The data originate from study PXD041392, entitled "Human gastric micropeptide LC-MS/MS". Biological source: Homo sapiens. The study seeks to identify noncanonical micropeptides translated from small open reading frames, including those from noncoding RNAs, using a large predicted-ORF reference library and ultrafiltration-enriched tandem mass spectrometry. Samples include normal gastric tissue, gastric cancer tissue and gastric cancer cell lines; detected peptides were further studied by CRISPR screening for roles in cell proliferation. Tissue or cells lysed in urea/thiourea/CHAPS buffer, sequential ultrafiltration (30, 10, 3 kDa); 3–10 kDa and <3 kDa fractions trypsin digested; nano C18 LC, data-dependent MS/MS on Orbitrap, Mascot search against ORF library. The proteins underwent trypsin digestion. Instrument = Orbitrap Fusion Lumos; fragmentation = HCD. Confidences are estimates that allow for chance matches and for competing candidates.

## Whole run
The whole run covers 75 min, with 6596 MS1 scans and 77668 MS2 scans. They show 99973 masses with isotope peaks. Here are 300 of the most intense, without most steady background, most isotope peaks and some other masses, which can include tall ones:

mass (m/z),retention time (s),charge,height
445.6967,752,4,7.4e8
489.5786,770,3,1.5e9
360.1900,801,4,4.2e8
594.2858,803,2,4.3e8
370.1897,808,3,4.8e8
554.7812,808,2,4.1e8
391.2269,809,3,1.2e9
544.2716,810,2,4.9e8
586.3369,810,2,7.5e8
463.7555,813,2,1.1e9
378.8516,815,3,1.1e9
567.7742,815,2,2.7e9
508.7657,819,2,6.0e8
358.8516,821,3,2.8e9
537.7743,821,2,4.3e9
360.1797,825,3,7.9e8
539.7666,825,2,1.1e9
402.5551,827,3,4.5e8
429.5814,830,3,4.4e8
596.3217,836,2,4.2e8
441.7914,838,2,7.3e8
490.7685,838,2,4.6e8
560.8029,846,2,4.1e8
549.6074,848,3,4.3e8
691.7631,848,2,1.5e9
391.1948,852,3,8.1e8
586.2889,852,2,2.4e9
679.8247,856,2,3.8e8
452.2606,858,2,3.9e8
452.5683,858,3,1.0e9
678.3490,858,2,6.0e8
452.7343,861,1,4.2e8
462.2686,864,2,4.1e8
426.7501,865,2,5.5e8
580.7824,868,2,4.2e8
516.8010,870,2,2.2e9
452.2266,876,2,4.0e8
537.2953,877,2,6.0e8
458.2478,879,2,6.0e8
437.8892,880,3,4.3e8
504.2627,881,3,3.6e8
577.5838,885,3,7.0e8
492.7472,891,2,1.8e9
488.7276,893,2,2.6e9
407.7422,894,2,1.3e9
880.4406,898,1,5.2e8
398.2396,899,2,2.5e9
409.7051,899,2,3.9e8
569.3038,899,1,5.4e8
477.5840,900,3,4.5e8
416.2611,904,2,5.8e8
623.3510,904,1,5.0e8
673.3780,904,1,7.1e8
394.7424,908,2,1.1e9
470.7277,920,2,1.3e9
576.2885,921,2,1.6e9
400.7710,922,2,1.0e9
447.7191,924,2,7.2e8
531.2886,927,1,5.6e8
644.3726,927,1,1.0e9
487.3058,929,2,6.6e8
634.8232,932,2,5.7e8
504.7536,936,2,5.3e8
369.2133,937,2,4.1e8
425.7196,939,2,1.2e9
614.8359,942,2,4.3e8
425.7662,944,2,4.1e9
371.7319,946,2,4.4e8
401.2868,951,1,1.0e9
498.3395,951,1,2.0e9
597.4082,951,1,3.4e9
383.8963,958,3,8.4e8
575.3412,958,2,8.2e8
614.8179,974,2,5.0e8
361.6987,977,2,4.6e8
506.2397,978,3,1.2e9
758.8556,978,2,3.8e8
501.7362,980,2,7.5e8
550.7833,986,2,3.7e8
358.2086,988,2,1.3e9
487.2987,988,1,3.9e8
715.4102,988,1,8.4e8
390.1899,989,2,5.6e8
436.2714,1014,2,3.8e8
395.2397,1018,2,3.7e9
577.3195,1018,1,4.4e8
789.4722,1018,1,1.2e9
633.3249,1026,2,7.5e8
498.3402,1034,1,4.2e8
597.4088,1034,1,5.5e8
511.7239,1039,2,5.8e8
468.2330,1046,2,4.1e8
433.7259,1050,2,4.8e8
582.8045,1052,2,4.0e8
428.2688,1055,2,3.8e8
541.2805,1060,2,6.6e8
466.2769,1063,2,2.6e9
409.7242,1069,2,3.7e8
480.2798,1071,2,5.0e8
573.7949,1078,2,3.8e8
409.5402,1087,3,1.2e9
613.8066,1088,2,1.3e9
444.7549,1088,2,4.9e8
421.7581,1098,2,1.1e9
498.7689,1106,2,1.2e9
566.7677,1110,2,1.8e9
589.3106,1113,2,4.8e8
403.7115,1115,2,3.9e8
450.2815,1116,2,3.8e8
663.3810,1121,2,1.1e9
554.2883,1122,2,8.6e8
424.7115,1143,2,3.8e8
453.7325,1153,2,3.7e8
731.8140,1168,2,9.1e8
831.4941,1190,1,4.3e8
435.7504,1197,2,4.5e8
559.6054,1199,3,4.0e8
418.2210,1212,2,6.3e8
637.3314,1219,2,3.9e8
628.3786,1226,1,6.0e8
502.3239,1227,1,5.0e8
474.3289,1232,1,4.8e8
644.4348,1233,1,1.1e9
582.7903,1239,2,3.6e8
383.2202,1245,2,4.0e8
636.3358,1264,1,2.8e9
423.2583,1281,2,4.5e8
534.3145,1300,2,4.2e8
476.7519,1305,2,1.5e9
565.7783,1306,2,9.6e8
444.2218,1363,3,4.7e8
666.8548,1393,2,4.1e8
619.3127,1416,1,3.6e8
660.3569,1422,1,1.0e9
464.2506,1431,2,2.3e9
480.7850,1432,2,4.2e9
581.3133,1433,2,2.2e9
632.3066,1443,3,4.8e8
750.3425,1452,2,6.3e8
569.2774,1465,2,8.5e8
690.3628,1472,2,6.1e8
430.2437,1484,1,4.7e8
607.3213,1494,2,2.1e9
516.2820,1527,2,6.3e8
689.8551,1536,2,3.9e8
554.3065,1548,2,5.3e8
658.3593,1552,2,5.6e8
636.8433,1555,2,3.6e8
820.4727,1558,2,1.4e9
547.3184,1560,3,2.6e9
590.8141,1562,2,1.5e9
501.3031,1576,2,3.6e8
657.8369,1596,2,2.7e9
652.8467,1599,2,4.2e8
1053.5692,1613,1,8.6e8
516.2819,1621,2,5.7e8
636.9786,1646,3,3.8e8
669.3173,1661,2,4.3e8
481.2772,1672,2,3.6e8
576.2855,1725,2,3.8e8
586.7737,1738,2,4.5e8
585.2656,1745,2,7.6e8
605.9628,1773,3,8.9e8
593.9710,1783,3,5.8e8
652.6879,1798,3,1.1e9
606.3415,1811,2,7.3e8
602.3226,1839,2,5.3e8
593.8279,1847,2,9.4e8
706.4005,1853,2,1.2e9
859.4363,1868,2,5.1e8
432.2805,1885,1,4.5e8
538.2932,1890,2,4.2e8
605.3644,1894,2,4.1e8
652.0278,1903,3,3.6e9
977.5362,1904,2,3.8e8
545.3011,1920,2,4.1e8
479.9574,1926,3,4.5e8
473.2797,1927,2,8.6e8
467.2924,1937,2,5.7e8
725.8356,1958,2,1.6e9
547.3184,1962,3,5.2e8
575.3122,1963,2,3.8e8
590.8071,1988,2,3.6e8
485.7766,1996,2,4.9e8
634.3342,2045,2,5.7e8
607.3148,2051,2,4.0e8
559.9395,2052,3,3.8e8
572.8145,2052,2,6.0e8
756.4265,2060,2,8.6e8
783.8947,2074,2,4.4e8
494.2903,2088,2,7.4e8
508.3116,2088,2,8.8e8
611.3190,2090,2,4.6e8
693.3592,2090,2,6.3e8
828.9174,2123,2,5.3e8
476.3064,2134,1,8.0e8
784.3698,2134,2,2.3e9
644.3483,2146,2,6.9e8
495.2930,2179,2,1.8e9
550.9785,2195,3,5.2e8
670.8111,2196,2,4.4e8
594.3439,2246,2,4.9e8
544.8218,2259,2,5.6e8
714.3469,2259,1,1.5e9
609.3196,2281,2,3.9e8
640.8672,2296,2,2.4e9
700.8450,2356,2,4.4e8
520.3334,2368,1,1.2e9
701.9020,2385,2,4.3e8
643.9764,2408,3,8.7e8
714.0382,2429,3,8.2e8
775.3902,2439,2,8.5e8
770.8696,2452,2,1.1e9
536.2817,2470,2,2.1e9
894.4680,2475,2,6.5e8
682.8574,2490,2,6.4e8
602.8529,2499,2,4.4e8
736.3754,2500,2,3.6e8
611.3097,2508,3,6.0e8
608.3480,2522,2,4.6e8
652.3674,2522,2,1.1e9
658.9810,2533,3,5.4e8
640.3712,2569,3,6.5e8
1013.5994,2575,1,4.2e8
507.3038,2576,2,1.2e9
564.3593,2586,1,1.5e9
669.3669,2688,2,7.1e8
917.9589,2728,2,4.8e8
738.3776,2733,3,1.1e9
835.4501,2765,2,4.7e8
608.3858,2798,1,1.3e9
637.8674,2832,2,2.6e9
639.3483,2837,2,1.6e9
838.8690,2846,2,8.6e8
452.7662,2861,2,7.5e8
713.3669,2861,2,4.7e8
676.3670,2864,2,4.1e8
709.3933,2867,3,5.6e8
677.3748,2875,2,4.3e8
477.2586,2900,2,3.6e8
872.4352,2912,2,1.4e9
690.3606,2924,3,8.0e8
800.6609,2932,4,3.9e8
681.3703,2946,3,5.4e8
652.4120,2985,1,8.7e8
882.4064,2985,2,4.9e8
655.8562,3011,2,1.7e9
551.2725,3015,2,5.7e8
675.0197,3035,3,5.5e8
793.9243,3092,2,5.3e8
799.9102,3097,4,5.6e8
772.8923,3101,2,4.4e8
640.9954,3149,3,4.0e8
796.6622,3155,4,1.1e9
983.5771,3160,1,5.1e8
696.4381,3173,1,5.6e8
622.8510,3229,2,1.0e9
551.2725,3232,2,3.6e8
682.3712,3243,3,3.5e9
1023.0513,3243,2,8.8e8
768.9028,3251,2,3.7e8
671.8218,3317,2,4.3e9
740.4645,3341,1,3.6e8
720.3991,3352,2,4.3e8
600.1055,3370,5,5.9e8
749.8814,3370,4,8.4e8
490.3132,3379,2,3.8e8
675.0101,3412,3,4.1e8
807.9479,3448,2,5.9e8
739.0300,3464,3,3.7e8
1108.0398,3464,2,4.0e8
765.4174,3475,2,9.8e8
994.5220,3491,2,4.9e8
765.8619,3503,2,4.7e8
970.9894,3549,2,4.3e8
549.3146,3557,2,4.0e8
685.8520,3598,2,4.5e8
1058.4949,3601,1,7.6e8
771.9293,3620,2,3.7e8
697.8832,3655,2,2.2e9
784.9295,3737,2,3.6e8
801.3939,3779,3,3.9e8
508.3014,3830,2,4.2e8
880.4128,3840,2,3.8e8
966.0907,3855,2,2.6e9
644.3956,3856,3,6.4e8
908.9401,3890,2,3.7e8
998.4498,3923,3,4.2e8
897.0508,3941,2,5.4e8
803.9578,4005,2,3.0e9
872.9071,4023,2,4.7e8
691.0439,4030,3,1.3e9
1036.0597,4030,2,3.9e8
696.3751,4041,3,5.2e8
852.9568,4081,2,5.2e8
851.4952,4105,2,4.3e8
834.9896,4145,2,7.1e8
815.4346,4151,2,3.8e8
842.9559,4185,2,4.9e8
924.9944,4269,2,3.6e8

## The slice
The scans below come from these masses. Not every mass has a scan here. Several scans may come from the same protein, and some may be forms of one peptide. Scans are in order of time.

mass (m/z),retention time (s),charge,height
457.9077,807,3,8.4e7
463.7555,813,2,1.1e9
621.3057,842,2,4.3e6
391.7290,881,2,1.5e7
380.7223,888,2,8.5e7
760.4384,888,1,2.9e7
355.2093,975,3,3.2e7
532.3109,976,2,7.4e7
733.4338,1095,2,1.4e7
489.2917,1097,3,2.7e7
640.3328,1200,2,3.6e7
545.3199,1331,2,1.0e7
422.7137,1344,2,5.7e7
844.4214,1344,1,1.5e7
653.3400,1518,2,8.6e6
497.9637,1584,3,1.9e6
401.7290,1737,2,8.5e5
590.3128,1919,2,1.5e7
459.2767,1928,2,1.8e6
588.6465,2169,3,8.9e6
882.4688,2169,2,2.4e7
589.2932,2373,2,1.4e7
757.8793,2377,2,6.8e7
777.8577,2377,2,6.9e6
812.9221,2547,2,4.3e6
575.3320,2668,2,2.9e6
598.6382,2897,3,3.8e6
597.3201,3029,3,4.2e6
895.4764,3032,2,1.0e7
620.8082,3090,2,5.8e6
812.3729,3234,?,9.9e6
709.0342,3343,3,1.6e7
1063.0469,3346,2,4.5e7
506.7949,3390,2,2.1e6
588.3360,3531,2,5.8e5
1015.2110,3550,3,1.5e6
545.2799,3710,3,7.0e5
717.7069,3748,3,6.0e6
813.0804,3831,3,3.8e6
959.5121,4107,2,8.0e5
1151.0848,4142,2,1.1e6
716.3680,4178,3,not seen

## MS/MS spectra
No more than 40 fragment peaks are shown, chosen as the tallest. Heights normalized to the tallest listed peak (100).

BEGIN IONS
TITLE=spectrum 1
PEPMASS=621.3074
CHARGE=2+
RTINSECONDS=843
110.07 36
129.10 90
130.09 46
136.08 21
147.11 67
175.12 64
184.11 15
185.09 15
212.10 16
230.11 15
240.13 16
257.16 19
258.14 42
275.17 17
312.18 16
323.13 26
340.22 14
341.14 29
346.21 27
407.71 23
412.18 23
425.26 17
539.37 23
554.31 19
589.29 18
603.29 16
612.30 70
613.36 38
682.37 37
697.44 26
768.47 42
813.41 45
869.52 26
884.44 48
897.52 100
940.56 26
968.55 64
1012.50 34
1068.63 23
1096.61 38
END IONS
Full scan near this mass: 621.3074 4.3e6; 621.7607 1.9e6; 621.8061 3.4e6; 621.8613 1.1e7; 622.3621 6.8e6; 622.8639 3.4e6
Call: QTQAMQELHR
Probability: 0.99
Explained peaks: 612.30 = precursor-H2O++; 175.12 = y1; 884.44 = y7; 813.41 = y6; 682.37 = y5; 110.07 = immonium H; 1012.50 = y8; 341.14 = b3-NH3; 412.18 = b4-NH3; 554.31 = y4; 425.26 = y3; 212.10 = b2-H2O; 312.18 = y2; 230.11 = b2
Likely interfering peptide: RIVAVTGAEAQK (2+), giving 147.11 = y1; 275.17 = y2; 346.21 = y3; 539.37 = b5; 697.44 = b7; 768.47 = b8; 897.52 = b9; 968.55 = b10; 1096.61 = b11

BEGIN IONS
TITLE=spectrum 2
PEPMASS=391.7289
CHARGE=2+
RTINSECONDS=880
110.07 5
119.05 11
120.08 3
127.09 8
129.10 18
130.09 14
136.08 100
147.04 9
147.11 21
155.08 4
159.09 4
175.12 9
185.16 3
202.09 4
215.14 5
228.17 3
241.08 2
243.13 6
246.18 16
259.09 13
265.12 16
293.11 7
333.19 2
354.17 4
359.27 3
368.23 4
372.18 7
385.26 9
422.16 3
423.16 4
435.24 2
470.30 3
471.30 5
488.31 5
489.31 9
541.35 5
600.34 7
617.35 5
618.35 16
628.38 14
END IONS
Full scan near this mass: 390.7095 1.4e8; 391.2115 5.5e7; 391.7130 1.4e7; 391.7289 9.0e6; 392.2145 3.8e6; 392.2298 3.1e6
Call: GPSGVPLR
Probability: 0.90
Explained peaks: 628.38 = y6; 385.26 = y3; 175.12 = y1; 127.09 = a2; 541.35 = y5; 155.08 = b2; 368.23 = y3-NH3

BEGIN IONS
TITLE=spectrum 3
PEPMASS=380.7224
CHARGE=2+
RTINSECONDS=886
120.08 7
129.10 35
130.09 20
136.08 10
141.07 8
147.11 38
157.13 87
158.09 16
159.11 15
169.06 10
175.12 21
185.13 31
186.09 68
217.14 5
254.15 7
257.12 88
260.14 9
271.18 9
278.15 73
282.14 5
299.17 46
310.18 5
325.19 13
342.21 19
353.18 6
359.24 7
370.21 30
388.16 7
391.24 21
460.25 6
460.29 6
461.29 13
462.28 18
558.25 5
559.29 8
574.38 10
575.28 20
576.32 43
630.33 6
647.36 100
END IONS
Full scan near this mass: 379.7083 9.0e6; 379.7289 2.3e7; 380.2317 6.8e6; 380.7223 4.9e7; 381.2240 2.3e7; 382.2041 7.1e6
Call: IANAIMK
Probability: 0.99
Explained peaks: 647.36 = y6; 257.12 = internal-ANA; 157.13 = a2; 278.15 = y2; 186.09 = internal-AN; 299.17 = b3; 576.32 = y5; 147.11 = y1; 129.10 = y1-H2O; 185.13 = b2; 370.21 = b4; 391.24 = y3; 130.09 = y1-NH3; 342.21 = a4; 462.28 = y4; 158.09 = internal-AN-CO; 260.14 = y2-H2O; 271.18 = a3; 559.29 = y5-NH3; 630.33 = y6-NH3; 353.18 = b4-NH3; 282.14 = b3-NH3

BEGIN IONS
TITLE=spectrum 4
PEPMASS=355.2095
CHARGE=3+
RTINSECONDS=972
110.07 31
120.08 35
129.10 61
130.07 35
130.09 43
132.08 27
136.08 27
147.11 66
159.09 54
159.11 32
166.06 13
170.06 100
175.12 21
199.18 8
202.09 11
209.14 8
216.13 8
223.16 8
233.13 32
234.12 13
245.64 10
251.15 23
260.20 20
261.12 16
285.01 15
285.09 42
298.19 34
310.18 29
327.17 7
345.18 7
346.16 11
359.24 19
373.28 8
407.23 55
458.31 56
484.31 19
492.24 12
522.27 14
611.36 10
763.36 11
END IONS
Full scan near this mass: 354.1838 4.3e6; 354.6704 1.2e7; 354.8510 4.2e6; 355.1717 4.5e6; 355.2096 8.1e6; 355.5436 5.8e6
Call: SKEFAQIIK
Probability: 0.99
Explained peaks: 147.11 = y1; 129.10 = y1-H2O; 130.09 = y1-NH3; 120.08 = immonium F; 260.20 = y2; 484.31 = y4-NH3; 492.24 = b4; 216.13 = b2; 373.28 = y3; 345.18 = b3; 327.17 = b3-H2O

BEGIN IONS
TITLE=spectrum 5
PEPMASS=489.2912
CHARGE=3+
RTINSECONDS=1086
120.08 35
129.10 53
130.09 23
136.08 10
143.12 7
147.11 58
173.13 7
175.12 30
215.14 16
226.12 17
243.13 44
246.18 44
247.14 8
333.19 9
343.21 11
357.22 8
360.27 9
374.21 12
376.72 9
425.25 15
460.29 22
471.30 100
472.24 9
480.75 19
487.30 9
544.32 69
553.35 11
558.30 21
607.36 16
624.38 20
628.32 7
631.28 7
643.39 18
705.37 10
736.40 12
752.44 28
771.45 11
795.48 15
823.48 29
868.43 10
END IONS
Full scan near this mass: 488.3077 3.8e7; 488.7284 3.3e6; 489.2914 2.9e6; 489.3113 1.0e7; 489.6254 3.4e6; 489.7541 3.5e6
Call: TRPVVAAGAVGLAQR
Probability: 0.99
Explained peaks: 544.32 = y5; 175.12 = y1; 823.48 = b9; 752.44 = b8; 624.38 = b6; 643.39 = y6; 607.36 = b6-NH3; 795.48 = a9; 374.21 = y3; 771.45 = y8; 553.35 = b5; 487.30 = y4; 376.72 = b8++

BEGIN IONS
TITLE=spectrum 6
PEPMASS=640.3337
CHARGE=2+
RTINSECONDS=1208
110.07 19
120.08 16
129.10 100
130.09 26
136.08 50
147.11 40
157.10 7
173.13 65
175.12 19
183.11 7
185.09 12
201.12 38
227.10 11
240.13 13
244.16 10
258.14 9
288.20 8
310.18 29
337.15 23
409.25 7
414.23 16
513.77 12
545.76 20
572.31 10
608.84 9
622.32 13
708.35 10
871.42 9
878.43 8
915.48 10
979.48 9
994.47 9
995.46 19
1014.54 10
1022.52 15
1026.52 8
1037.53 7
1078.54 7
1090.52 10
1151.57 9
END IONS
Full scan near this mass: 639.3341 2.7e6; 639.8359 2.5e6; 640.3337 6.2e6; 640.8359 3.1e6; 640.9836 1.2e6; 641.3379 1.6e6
Call: KESYSIYVYK
Probability: 0.99
Explained peaks: 129.10 = y1-H2O; 136.08 = immonium Y; 147.11 = y1; 310.18 = y2; 130.09 = y1-NH3; 1022.52 = y8; 240.13 = b2-H2O; 572.31 = y4; 708.35 = b6; 258.14 = b2; 871.42 = b7; 1151.57 = y9; 409.25 = y3

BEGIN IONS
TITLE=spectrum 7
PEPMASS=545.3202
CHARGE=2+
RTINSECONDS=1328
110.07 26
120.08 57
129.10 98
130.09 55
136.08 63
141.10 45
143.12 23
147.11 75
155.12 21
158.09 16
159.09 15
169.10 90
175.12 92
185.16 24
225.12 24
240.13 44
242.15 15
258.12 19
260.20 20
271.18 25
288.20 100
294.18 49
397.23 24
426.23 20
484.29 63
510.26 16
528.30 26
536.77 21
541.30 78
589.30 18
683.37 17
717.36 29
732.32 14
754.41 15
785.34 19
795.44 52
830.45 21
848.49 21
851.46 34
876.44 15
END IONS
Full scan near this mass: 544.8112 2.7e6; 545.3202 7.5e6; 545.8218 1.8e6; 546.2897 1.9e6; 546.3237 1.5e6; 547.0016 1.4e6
Compared with scan 4, the neutral mass is about 26.02 Da heavier. Recurring here: scan 4's y1 and y2. Moved by the same mass: that scan's b2 to 242.15.
Call: [Delta:H(2)C(2)]-SKEFAQIIK
Probability: 0.65
Other candidates: another sequence or form, probability 0.35
Explained peaks: 129.10 = y1-H2O; 147.11 = y1; 120.08 = immonium F; 130.09 = y1-NH3; 717.36 = b6; 225.12 = b2-NH3; 848.49 = y7; 260.20 = y2; 589.30 = b5; 242.15 = b2

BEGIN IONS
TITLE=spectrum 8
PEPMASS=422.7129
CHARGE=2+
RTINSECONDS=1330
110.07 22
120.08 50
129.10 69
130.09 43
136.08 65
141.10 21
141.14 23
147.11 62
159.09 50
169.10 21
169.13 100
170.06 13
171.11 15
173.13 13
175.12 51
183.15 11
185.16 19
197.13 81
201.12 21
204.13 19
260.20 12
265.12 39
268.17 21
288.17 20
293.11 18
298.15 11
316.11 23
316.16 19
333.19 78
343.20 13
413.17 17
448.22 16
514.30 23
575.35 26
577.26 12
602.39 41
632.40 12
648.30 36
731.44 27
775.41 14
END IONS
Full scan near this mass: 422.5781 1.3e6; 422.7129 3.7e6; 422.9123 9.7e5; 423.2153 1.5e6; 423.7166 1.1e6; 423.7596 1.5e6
Call: [Delta:H(2)C(2)]-VAAEDWK
Probability: 0.85
Other candidates: another sequence or form, probability 0.15
Explained peaks: 169.13 = a2; 197.13 = b2; 333.19 = y2; 129.10 = y1-H2O; 147.11 = y1; 159.09 = immonium W; 130.09 = y1-NH3; 648.30 = y5; 316.11 = internal-AED; 268.17 = b3; 316.16 = y2-NH3; 448.22 = y3; 577.26 = y4

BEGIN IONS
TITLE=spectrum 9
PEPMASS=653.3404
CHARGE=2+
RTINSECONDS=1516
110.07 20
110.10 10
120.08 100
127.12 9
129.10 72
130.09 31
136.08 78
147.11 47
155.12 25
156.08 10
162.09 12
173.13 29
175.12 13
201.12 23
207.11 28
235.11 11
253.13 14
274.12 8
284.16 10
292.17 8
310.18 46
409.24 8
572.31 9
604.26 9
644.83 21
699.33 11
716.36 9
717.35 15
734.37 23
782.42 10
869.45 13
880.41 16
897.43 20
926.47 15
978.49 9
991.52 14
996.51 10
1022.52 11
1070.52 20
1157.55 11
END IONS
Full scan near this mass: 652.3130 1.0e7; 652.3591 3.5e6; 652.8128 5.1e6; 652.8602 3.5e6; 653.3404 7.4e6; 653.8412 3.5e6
Compared with scan 6, this peptide measures about 26.01 Da heavier. The peaks in common include that scan's y1, y2, y3, y4 and y8. Shifted by that mass: scan 6's b2 to 284.16, b6 to 734.37, b7 to 897.43.
Call: [Delta:H(2)C(2)]-KESYSIYVYK
Probability: 0.85
Other candidates: another sequence or form, probability 0.15
Explained peaks: 136.08 = immonium Y; 129.10 = y1-H2O; 147.11 = y1; 310.18 = y2; 130.09 = y1-NH3; 173.13 = internal-SI-CO; 155.12 = b1; 201.12 = internal-SI; 734.37 = b6; 644.83 = precursor-NH3++; 897.43 = b7; 880.41 = b7-NH3; 717.35 = b6-NH3; 869.45 = a7; 1022.52 = y8; 996.51 = b8; 284.16 = b2; 716.36 = b6-H2O; 978.49 = b8-H2O; 572.31 = y4; 604.26 = b5-NH3; 127.12 = a1; 409.24 = y3; 292.17 = y2-H2O

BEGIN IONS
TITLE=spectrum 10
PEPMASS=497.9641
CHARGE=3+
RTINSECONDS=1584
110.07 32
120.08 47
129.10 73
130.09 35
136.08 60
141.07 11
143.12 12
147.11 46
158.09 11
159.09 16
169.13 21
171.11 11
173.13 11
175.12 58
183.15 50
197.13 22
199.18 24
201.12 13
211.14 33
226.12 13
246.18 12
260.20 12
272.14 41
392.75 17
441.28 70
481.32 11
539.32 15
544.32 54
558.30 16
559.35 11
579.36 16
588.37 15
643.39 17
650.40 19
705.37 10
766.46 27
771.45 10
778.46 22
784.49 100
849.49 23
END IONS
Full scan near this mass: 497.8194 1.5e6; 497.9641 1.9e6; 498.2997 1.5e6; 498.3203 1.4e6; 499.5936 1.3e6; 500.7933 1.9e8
Call: [Delta:H(2)C(2)]-TRPVVAAGAVGLAQR
Probability: 0.40
Other candidates: another sequence or form, probability 0.60
Explained peaks: 175.12 = y1; 544.32 = y5; 849.49 = b9; 778.46 = b8; 650.40 = b6; 643.39 = y6; 579.36 = b5; 158.09 = y1-NH3; 771.45 = y8

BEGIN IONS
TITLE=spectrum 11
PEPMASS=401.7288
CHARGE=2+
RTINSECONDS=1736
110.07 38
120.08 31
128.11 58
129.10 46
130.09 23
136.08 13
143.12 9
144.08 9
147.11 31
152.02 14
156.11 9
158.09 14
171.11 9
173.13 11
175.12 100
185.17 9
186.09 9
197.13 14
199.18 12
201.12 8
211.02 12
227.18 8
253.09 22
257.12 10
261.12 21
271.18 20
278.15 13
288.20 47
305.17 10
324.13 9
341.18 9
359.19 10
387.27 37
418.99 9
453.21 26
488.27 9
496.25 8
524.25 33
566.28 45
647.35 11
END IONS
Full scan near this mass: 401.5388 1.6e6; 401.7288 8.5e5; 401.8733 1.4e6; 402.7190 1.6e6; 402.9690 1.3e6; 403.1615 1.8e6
Compared with scan 3, this peptide measures about 42.01 Da heavier. Recurring here: that scan's y1, y2 and y6. Moved by the same mass: scan 3's b3 to 341.18.
Call: [Acetyl]-IANAIMK
Probability: 0.70
Other candidates: another sequence or form, probability 0.30
Explained peaks: 128.11 = a1; 129.10 = y1-H2O; 147.11 = y1; 130.09 = y1-NH3; 278.15 = y2; 647.35 = y6; 341.18 = b3

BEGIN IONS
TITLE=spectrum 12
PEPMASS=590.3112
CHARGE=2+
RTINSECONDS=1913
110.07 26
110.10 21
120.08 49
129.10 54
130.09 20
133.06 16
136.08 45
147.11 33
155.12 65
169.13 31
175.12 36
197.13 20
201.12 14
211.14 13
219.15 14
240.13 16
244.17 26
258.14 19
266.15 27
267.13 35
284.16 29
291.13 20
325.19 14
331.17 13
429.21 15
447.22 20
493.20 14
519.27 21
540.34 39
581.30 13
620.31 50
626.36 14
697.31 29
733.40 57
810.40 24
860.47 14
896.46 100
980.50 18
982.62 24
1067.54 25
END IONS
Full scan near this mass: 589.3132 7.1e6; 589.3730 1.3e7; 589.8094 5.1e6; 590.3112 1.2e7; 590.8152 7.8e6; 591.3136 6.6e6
Call: [Delta:H(2)C(2)]-EKYLTWASR
Probability: 0.80
Other candidates: another sequence or form, probability 0.20
Explained peaks: 896.46 = y7; 733.40 = y6; 620.31 = y5; 136.08 = immonium Y; 175.12 = y1; 267.13 = b2-NH3; 284.16 = b2; 266.15 = b2-H2O; 519.27 = y4; 447.22 = b3; 429.21 = b3-H2O; 581.30 = precursor-H2O++

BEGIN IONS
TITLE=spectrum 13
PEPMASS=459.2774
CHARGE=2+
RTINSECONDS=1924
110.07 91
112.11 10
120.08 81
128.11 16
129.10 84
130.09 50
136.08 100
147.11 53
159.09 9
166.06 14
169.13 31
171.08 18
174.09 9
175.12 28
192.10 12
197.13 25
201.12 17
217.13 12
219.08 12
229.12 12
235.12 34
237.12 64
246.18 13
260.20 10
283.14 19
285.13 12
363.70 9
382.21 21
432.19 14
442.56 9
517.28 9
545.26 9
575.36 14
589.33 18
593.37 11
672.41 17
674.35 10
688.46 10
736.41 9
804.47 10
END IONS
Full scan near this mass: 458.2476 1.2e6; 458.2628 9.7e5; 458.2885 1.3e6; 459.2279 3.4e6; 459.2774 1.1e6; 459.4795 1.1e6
Call: [Delta:H(2)C(2)]-IGQGYLIK
Probability: 0.85
Other candidates: another sequence or form, probability 0.15
Explained peaks: 136.08 = immonium Y; 129.10 = y1-H2O; 147.11 = y1; 130.09 = y1-NH3; 169.13 = a2; 197.13 = b2; 382.21 = b4; 593.37 = y5; 260.20 = y2; 112.11 = a1

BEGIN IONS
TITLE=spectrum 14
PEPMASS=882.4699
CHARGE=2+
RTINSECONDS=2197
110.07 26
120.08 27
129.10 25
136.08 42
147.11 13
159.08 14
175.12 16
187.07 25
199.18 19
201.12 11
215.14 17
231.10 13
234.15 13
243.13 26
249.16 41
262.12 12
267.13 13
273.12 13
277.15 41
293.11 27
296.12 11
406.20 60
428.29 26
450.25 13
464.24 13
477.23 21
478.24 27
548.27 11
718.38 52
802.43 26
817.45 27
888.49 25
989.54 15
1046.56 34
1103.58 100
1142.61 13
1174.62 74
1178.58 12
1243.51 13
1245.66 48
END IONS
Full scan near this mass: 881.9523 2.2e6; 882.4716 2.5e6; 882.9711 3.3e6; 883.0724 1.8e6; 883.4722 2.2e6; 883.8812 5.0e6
Call: IYELAAGGTAVGTGLNTR
Probability: 0.99
Explained peaks: 1103.58 = b12; 1174.62 = y13; 406.20 = b3; 718.38 = b7; 1245.66 = y14; 136.08 = immonium Y; 249.16 = a2; 277.15 = b2; 1046.56 = b11; 817.45 = y8; 293.11 = internal-YE; 243.13 = internal-EL; 888.49 = y9; 477.23 = internal-YELA; 215.14 = internal-EL-CO; 175.12 = y1; 989.54 = y10; 159.08 = internal-GT

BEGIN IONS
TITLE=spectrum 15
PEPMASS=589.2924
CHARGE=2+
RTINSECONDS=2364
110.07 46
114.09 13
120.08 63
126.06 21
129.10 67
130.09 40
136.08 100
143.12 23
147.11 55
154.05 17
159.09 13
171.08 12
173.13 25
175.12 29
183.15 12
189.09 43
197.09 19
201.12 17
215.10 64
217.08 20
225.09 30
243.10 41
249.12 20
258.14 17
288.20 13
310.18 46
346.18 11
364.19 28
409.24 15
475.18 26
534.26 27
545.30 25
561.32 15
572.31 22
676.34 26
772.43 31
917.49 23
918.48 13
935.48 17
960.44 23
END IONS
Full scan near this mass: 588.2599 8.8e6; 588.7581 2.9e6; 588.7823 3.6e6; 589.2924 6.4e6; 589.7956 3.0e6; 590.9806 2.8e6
Relative to scan 9, the neutral mass is about 128.10 Da lighter. Recurring here: that scan's y1, y2, y3 and y4.
Call: [Delta:H(2)C(2)]-ESYSIYVYK
Probability: 0.80
Other candidates: another sequence or form, probability 0.20
Explained peaks: 136.08 = immonium Y; 129.10 = y1-H2O; 215.10 = a2; 147.11 = y1; 310.18 = y2; 243.10 = b2; 130.09 = y1-NH3; 772.43 = y6; 225.09 = b2-H2O; 364.19 = internal-YSI; 475.18 = b4-H2O; 173.13 = internal-SI-CO; 572.31 = y4; 935.48 = y7; 201.12 = internal-SI; 409.24 = y3; 346.18 = internal-YSI-H2O

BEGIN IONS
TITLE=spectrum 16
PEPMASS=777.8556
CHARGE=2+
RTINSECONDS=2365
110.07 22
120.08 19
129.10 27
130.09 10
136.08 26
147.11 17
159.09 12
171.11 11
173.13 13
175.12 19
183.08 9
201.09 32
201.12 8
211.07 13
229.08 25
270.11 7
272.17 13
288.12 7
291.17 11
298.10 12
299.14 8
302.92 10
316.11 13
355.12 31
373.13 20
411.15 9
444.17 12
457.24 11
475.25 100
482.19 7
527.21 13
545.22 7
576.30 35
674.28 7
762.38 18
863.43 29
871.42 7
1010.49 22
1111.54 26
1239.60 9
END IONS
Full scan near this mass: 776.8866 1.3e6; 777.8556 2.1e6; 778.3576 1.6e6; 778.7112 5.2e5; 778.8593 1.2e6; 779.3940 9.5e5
Call: [Acetyl]-DASGATFTWTPSSGK
Probability: 0.85
Other candidates: another sequence or form, probability 0.15
Explained peaks: 475.25 = y5; 576.30 = y6; 201.09 = a2; 355.12 = b4-H2O; 863.43 = y8; 129.10 = y1-H2O; 1111.54 = y10; 229.08 = b2; 1010.49 = y9; 373.13 = b4; 120.08 = immonium F; 762.38 = y7; 147.11 = y1; 527.21 = b6-H2O; 316.11 = b3; 211.07 = b2-H2O; 298.10 = b3-H2O; 444.17 = b5; 159.09 = immonium W; 457.24 = y5-H2O; 291.17 = y3; 130.09 = y1-NH3; 1239.60 = y12; 674.28 = b7-H2O; 545.22 = b6; 288.12 = a3

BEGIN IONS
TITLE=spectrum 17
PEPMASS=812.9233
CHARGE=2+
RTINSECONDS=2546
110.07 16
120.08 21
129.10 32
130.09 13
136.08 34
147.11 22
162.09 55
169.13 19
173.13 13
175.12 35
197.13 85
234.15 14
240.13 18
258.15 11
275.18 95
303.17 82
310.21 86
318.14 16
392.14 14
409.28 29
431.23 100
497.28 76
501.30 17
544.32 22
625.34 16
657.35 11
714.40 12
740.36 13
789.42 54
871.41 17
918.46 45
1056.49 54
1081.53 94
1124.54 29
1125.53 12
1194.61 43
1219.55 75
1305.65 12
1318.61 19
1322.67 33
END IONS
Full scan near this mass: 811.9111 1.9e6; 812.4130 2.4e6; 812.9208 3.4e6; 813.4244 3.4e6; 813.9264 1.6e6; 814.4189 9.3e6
Call: [Delta:H(2)C(2)]-IYQIYEGTSQIQR
Probability: 0.80
Other candidates: another sequence or form, probability 0.20
Explained peaks: 431.23 = b3; 275.18 = a2; 1081.53 = b9; 303.17 = b2; 789.42 = y7; 918.46 = y8; 1194.61 = y10; 175.12 = y1; 136.08 = immonium Y; 1322.67 = b11; 544.32 = b4; 1305.65 = b11-NH3

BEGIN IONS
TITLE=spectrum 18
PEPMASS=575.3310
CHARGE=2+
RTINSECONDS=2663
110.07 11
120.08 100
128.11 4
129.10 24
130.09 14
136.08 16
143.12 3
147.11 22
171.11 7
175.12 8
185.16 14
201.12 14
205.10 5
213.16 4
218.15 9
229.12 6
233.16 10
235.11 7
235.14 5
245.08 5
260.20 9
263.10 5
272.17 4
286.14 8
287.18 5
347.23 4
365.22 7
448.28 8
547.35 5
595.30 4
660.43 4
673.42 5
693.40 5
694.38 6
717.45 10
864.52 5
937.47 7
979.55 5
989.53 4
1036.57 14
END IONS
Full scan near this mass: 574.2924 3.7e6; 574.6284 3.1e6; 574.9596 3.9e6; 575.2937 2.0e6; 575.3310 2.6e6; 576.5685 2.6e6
Call: IGDFGLVTSLK
Probability: 0.99
Explained peaks: 120.08 = immonium F; 129.10 = y1-H2O; 147.11 = y1; 130.09 = y1-NH3; 185.16 = internal-LV-CO; 1036.57 = y10; 201.12 = internal-VT; 717.45 = y7; 260.20 = y2; 286.14 = b3; 448.28 = y4; 235.11 = internal-DF-CO; 171.11 = b2; 263.10 = internal-DF; 864.52 = y8; 979.55 = y9; 205.10 = internal-FG; 547.35 = y5; 347.23 = y3; 660.43 = y6; 213.16 = internal-LV; 143.12 = a2

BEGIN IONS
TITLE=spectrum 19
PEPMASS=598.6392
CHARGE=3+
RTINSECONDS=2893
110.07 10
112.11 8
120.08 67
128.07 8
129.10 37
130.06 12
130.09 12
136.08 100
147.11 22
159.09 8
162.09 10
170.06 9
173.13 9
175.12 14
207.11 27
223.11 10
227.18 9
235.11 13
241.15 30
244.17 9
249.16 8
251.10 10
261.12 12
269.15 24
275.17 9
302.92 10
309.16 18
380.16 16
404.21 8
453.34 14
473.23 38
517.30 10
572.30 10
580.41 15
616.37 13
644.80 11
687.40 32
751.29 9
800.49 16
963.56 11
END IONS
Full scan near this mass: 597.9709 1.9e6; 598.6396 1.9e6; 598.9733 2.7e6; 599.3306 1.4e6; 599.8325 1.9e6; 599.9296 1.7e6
Call: [Delta:H(2)C(2)]-IEYDTFGELKVPNDK
Probability: 0.40
Other candidates: another sequence or form, probability 0.60
Explained peaks: 136.08 = immonium Y; 120.08 = immonium F; 473.23 = y4; 129.10 = y1-H2O; 241.15 = a2; 269.15 = b2; 147.11 = y1; 130.09 = y1-NH3; 572.30 = y5; 112.11 = a1; 404.21 = a3

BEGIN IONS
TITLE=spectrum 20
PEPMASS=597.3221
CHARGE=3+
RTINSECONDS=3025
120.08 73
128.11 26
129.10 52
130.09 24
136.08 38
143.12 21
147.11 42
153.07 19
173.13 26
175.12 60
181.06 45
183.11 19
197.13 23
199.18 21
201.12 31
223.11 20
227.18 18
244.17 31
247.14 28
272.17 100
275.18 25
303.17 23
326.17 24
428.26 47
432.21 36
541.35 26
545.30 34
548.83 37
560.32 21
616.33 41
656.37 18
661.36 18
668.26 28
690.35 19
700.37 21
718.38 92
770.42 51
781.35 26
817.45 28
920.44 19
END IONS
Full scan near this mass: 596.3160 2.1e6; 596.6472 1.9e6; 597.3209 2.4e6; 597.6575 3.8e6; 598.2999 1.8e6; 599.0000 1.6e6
Compared with scan 14, this peptide measures about 26.02 Da heavier. Shared peaks include scan 14's y1 and y8. Shifted by that mass: that scan's b2 to 303.17, b3 to 432.21.
Call: [Delta:H(2)C(2)]-IYELAAGGTAVGTGLNTR
Probability: 0.90
Explained peaks: 718.38 = y7; 175.12 = y1; 616.33 = b5; 136.08 = immonium Y; 432.21 = b3; 545.30 = b4; 817.45 = y8; 275.18 = a2; 303.17 = b2; 560.32 = y5; 700.37 = y7-H2O; 661.36 = y6

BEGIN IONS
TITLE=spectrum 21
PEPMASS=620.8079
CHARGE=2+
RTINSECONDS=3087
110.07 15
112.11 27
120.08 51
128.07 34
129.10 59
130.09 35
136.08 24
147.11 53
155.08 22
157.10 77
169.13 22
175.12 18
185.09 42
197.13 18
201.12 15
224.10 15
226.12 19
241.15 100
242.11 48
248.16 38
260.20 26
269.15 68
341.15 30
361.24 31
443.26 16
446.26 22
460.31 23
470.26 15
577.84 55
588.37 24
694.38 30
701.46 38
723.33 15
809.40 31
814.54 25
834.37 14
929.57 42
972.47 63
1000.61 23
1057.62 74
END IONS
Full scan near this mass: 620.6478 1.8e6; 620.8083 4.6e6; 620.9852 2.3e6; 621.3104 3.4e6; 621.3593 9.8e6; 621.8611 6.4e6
Call: [Delta:H(2)C(2)]-IEYDTFGELK
Probability: 0.80
Other candidates: another sequence or form, probability 0.20
Explained peaks: 241.15 = a2; 269.15 = b2; 972.47 = y8; 129.10 = y1-H2O; 147.11 = y1; 120.08 = immonium F; 130.09 = y1-NH3; 809.40 = y7; 694.38 = y6; 112.11 = a1; 260.20 = y2; 136.08 = immonium Y; 446.26 = y4; 834.37 = b7-H2O

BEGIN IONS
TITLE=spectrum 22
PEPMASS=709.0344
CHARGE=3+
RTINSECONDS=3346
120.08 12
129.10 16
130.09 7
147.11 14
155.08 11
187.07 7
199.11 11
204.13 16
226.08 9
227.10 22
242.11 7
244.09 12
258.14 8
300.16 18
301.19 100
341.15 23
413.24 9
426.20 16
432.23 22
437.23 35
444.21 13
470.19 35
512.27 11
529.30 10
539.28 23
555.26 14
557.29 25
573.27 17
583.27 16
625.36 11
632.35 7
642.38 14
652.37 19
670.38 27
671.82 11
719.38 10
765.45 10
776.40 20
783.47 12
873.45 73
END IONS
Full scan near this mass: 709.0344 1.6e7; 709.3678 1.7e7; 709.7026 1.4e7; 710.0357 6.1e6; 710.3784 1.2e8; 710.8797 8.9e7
Call: SGLGELILPENEPGSSIMPGK
Probability: 0.99
Explained peaks: 301.19 = y3; 873.45 = y9; 470.19 = internal-PENE; 437.23 = y9++; 670.38 = b7; 557.29 = b6; 539.28 = b6-H2O; 341.15 = internal-PEN; 432.23 = y4; 227.10 = internal-PE; 776.40 = y8; 652.37 = b7-H2O; 300.16 = internal-LGE; 573.27 = internal-PGSSIM; 426.20 = b5-H2O; 204.13 = y2; 129.10 = y1-H2O; 147.11 = y1; 642.38 = a7; 444.21 = b5; 783.47 = b8; 244.09 = internal-EN; 199.11 = internal-PE-CO; 671.82 = y13++; 155.08 = internal-PG; 765.45 = b8-H2O; 529.30 = a6; 719.38 = y7; 413.24 = internal-LGEL; 226.08 = internal-EN-H2O; 258.14 = b3; 242.11 = internal-PGS; 187.07 = internal-GE; 632.35 = y6; 130.09 = y1-NH3

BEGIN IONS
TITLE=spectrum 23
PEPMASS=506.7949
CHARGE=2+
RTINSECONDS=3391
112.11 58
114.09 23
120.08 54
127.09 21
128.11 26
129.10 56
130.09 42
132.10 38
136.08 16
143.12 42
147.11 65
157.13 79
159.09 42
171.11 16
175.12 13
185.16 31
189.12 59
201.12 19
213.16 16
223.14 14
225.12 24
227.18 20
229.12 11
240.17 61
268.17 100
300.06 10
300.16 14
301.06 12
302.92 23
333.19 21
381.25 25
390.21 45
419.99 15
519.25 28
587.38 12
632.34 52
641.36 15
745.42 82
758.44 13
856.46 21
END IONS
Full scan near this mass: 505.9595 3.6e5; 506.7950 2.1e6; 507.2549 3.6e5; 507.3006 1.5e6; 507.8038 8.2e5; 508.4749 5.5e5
Call: [Delta:H(2)C(2)]-IQILEGWK
Probability: 0.90
Explained peaks: 268.17 = b2; 745.42 = y6; 147.11 = y1; 240.17 = a2; 112.11 = a1; 129.10 = y1-H2O; 632.34 = y5; 390.21 = y3; 159.09 = immonium W; 130.09 = y1-NH3; 519.25 = y4; 381.25 = b3; 856.46 = y7-NH3; 333.19 = y2; 227.18 = internal-IL; 300.16 = internal-LEG

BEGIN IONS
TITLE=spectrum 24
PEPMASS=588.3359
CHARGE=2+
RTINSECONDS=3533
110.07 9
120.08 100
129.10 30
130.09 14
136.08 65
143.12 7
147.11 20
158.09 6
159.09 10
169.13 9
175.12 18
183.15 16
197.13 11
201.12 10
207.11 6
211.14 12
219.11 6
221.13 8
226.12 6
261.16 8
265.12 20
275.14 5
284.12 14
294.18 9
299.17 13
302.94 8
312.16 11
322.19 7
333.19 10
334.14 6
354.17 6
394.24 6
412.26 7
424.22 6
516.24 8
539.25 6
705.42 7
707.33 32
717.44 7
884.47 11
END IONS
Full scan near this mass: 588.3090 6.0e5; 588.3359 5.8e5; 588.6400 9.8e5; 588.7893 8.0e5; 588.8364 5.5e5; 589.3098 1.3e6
Relative to scan 18, this peptide measures about 26.01 Da heavier. Recurring here: scan 18's y1 and y7. Moved by the same mass: scan 18's b2 to 197.13, b3 to 312.16.
Call: [Delta:H(2)C(2)]-IGDFGLVTSLK
Probability: 0.85
Other candidates: another sequence or form, probability 0.15
Explained peaks: 120.08 = immonium F; 129.10 = y1-H2O; 147.11 = y1; 130.09 = y1-NH3; 312.16 = b3; 197.13 = b2; 169.13 = a2; 516.24 = b5; 717.44 = y7

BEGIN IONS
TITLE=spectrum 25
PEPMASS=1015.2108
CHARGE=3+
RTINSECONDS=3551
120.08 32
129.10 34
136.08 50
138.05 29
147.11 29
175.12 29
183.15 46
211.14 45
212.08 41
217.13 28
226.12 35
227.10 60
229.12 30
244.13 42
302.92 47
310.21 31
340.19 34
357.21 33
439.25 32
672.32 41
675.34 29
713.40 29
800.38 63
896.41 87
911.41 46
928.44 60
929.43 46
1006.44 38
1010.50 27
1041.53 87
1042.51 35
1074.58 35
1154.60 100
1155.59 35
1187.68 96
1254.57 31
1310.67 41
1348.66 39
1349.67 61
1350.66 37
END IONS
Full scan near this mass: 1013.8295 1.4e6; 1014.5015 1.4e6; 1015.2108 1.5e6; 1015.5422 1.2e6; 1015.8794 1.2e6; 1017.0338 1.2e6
Call: GSVLVN[Deamidated]GHPVLLPFSQSGVLIQQSSSYTK
Probability: 0.75
Other candidates: another sequence or form, probability 0.25
Explained peaks: 1154.60 = y10; 1187.68 = b12; 1041.53 = y9; 800.38 = y7; 928.44 = y8; 136.08 = immonium Y; 911.41 = y8-NH3; 183.15 = internal-LP-CO; 211.14 = internal-LP; 244.13 = b3; 672.32 = y6; 1310.67 = y12; 226.12 = b3-H2O; 1074.58 = b11; 129.10 = y1-H2O; 357.21 = b4; 120.08 = immonium F; 310.21 = internal-PVL; 147.11 = y1

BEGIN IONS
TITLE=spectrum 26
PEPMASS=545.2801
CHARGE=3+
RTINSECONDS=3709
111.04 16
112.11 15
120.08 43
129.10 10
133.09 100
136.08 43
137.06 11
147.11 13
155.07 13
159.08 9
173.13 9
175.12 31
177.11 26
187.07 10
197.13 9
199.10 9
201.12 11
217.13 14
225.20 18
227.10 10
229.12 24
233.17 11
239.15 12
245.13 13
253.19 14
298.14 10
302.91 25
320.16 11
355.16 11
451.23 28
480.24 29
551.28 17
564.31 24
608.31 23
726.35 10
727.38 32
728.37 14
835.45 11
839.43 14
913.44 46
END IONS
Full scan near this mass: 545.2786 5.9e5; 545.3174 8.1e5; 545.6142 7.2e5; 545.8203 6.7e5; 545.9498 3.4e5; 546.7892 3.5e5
Call: [Delta:H(2)C(2)]-LGGPEAGLGEYLFER
Probability: 0.90
Explained peaks: 913.44 = y7; 120.08 = immonium F; 136.08 = immonium Y; 727.38 = y5; 175.12 = y1; 480.24 = b5; 451.23 = y3; 608.31 = b7; 551.28 = b6; 112.11 = a1; 355.16 = internal-GPEA; 298.14 = internal-PEA; 187.07 = internal-GE; 227.10 = internal-PE; 159.08 = internal-GE-CO; 197.13 = b2

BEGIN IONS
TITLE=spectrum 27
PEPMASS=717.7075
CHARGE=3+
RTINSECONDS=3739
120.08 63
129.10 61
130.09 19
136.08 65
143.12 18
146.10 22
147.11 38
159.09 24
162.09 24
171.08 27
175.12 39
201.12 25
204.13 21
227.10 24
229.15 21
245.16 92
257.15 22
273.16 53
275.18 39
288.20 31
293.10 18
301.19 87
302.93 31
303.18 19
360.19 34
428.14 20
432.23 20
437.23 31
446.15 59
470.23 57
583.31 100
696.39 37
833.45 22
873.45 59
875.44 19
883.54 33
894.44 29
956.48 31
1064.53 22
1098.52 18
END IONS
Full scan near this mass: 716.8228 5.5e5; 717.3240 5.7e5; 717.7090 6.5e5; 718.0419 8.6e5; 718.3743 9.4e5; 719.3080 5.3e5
Relative to scan 22, this peptide measures about 26.02 Da heavier. The peaks in common include that scan's y1, y2, y3, y4, y9 and y9++. Shifted by that mass: scan 22's b6 to 583.31, b7 to 696.39.
Call: [Delta:H(2)C(2)]-SGLGELILPENEPGSSIMPGK
Probability: 0.80
Other candidates: another sequence or form, probability 0.20
Explained peaks: 583.31 = b6; 301.19 = y3; 129.10 = y1-H2O; 873.45 = y9; 273.16 = y5++; 147.11 = y1; 696.39 = b7; 360.19 = y7++; 437.23 = y9++; 171.08 = b2; 204.13 = y2; 432.23 = y4; 130.09 = y1-NH3; 1098.52 = y11-H2O

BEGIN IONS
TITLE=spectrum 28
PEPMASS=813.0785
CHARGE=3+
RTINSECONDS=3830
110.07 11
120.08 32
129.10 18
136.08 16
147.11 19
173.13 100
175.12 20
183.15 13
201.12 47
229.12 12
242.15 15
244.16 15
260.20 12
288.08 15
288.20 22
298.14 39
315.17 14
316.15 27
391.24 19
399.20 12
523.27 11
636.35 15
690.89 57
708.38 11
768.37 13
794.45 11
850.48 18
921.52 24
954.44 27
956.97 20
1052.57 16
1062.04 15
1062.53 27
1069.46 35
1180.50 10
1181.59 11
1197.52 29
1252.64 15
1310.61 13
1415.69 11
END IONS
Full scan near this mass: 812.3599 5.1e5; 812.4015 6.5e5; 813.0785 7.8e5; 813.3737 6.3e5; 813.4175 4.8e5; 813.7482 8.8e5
Call: SINPLGGFVHYGEVTNDFVMLK
Probability: 0.90
Explained peaks: 173.13 = a2; 201.12 = b2; 298.14 = b3-NH3; 120.08 = immonium F; 956.97 = y17++; 391.24 = y3; 147.11 = y1; 129.10 = y1-H2O; 136.08 = immonium Y; 1062.04 = y19++; 315.17 = b3; 229.12 = internal-EV; 260.20 = y2; 1415.69 = y12; 110.07 = immonium H
Likely interfering peptide: DSLLQDGEFSMDLR (2+), giving 175.12 = y1; 288.20 = y2; 316.15 = b3; 768.37 = y6; 954.44 = y8; 1069.46 = y9; 1197.52 = y10; 1310.61 = y11

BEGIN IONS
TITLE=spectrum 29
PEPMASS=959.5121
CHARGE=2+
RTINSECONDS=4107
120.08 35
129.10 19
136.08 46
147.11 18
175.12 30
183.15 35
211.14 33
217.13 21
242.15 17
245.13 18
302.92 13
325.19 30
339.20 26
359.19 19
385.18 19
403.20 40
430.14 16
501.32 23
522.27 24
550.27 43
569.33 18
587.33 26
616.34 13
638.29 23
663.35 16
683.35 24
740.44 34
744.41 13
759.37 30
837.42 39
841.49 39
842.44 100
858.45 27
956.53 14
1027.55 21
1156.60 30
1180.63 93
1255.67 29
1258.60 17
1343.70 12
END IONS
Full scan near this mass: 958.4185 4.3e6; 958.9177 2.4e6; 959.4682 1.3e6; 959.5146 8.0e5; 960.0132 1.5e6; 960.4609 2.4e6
Call: [Delta:H(2)C(2)]-AFTGFIVEADTPGIQIGR
Probability: 0.85
Other candidates: another sequence or form, probability 0.15
Explained peaks: 550.27 = b5; 403.20 = b4; 841.49 = y8; 120.08 = immonium F; 740.44 = y7; 175.12 = y1; 1156.60 = y11; 1255.67 = y12; 522.27 = a5; 1027.55 = y10; 217.13 = a2; 385.18 = b4-H2O; 245.13 = b2; 663.35 = b6; 744.41 = b7-H2O

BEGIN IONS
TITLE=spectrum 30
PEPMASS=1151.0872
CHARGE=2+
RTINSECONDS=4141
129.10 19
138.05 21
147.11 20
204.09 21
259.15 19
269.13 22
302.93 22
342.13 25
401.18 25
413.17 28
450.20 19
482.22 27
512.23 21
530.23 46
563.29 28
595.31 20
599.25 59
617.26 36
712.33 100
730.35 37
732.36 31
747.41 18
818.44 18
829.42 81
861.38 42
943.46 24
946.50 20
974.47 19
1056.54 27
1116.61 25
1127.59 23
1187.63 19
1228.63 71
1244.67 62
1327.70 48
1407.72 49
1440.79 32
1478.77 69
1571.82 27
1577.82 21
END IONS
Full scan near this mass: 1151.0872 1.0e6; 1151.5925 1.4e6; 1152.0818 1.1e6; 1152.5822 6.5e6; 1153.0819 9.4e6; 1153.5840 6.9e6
Call: [Delta:H(2)C(2)]-LM[Oxidation]NESLMLVTALNPHIGYDK
Probability: 0.90
Explained peaks: 712.33 = b6-H2O; 829.42 = y7; 1228.63 = y11; 599.25 = b5-H2O; 1327.70 = y12; 530.23 = b4; 861.38 = b7; 730.35 = b6; 617.26 = b5; 1440.79 = y13; 732.36 = y6; 1571.82 = y14; 482.22 = y4; 1056.54 = y9; 401.18 = b3; 943.46 = y8; 1127.59 = y10; 269.13 = b2-H2O; 595.31 = y5; 147.11 = y1; 974.47 = b8; 129.10 = y1-H2O; 259.15 = a2

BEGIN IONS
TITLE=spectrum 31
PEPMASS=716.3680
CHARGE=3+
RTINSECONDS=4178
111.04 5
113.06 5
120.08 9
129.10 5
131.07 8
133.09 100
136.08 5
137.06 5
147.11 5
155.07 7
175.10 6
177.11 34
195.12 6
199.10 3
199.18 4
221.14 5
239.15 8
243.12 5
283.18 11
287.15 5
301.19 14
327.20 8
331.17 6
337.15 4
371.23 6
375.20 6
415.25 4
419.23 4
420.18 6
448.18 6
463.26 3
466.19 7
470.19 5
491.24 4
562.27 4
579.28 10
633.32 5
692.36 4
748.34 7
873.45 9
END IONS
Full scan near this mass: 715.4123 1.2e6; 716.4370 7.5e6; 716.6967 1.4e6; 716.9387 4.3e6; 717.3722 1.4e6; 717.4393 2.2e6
Call: SGLGELILPENEPGSSIMPGK, carrying a sodium ion in place of a proton (+21.982 Da) at an undetermined site
Probability: 0.40
Other candidates: another sequence or form, probability 0.60
Explained peaks: 301.19 = y3; 283.18 = y3-H2O; 579.28 = b6; 873.45 = y9; 466.19 = b5; 448.18 = b5-H2O; 147.11 = y1; 129.10 = y1-H2O; 692.36 = b7

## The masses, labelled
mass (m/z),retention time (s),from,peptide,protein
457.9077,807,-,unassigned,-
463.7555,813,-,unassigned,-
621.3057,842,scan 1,QTQAMQELHR,GIMAP4
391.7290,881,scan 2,GPSGVPLR,MUC5AC
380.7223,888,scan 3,IANAIMK,FH
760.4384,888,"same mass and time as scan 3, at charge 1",IANAIMK,FH
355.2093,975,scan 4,SKEFAQIIK,FH
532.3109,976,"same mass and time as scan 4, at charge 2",SKEFAQIIK,FH
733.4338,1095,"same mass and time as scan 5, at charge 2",TRPVVAAGAVGLAQR,ACADM
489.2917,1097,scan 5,TRPVVAAGAVGLAQR,ACADM
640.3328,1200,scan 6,KESYSIYVYK,H2BC11 (or a close relative)
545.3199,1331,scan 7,[Delta:H(2)C(2)]-SKEFAQIIK (uncertain),"FH, if the peptide is right"
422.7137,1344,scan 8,[Delta:H(2)C(2)]-VAAEDWK,Immunoglobulin alpha-2 heavy chain (P0DOX2) (or a close relative)
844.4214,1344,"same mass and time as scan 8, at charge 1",[Delta:H(2)C(2)]-VAAEDWK,Immunoglobulin alpha-2 heavy chain (P0DOX2) (or a close relative)
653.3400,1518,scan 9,[Delta:H(2)C(2)]-KESYSIYVYK,H2BC11 (or a close relative)
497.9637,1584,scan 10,[Delta:H(2)C(2)]-TRPVVAAGAVGLAQR (only a guess),"ACADM, if the peptide is right"
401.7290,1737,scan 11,[Acetyl]-IANAIMK (uncertain),"FH, if the peptide is right"
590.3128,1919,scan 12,[Delta:H(2)C(2)]-EKYLTWASR (uncertain),"Immunoglobulin alpha-2 heavy chain (P0DOX2) (or a close relative), if the peptide is right"
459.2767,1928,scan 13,[Delta:H(2)C(2)]-IGQGYLIK,RPL3
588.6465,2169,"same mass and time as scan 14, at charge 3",IYELAAGGTAVGTGLNTR,FH
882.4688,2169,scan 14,IYELAAGGTAVGTGLNTR,FH
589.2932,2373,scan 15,[Delta:H(2)C(2)]-ESYSIYVYK (uncertain),"H2BC11 (or a close relative), if the peptide is right"
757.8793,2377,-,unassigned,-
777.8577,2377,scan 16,[Acetyl]-DASGATFTWTPSSGK,Immunoglobulin alpha-2 heavy chain (P0DOX2) (or a close relative)
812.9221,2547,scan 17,[Delta:H(2)C(2)]-IYQIYEGTSQIQR (uncertain),"ACADM, if the peptide is right"
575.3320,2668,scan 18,IGDFGLVTSLK,EIF2AK2
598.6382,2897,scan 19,[Delta:H(2)C(2)]-IEYDTFGELKVPNDK (only a guess),"FH, if the peptide is right"
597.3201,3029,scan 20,[Delta:H(2)C(2)]-IYELAAGGTAVGTGLNTR,FH
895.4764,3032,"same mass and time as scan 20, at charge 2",[Delta:H(2)C(2)]-IYELAAGGTAVGTGLNTR,FH
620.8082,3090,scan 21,[Delta:H(2)C(2)]-IEYDTFGELK (uncertain),"FH, if the peptide is right"
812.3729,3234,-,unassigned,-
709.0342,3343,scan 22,SGLGELILPENEPGSSIMPGK,FH
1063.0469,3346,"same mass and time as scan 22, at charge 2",SGLGELILPENEPGSSIMPGK,FH
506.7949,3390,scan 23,[Delta:H(2)C(2)]-IQILEGWK,NQO1
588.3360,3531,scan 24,[Delta:H(2)C(2)]-IGDFGLVTSLK,EIF2AK2
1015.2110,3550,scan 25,GSVLVN[Deamidated]GHPVLLPFSQSGVLIQQSSSYTK (uncertain),"MUC5AC, if the peptide is right"
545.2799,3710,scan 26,[Delta:H(2)C(2)]-LGGPEAGLGEYLFER,FTL
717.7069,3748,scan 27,[Delta:H(2)C(2)]-SGLGELILPENEPGSSIMPGK (uncertain),"FH, if the peptide is right"
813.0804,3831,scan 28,SINPLGGFVHYGEVTNDFVMLK,RPL3
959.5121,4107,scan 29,[Delta:H(2)C(2)]-AFTGFIVEADTPGIQIGR,ACADM
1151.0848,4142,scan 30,[Delta:H(2)C(2)]-LM[Oxidation]NESLMLVTALNPHIGYDK,FH
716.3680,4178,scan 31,"SGLGELILPENEPGSSIMPGK, carrying a sodium ion in place of a proton (+21.982 Da) at an undetermined site (only a guess)","FH, if the peptide is right"

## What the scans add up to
- Scans 3, 4, 14, 20, 22 and 30: 5 peptides of Fumarate hydratase, mitochondrial (FH, P07954). These scans cover residues 116-122, 222-230, 269-286, 351-371 and 448-467 of its 510 residues. Scans 7, 11, 19, 21, 27 and 31 may belong here too.
- Scans 5 and 29: 2 peptides of Medium-chain specific acyl-CoA dehydrogenase, mitochondrial (ACADM, P11310). These scans cover residues 218-235 and 280-294 of its 421 residues. Scans 10 and 17 may belong here too.
- Scans 8 and 16: 2 peptides of Immunoglobulin alpha-2 heavy chain (P0DOX2). These scans cover residues 256-270 and 402-408 of its 455 residues. Each could also come from a close relative. Scan 12 may belong here too.
- Scans 13 and 28: 2 peptides of Large ribosomal subunit protein uL3 (RPL3, P39023). These scans cover residues 287-294 and 313-334 of its 403 residues.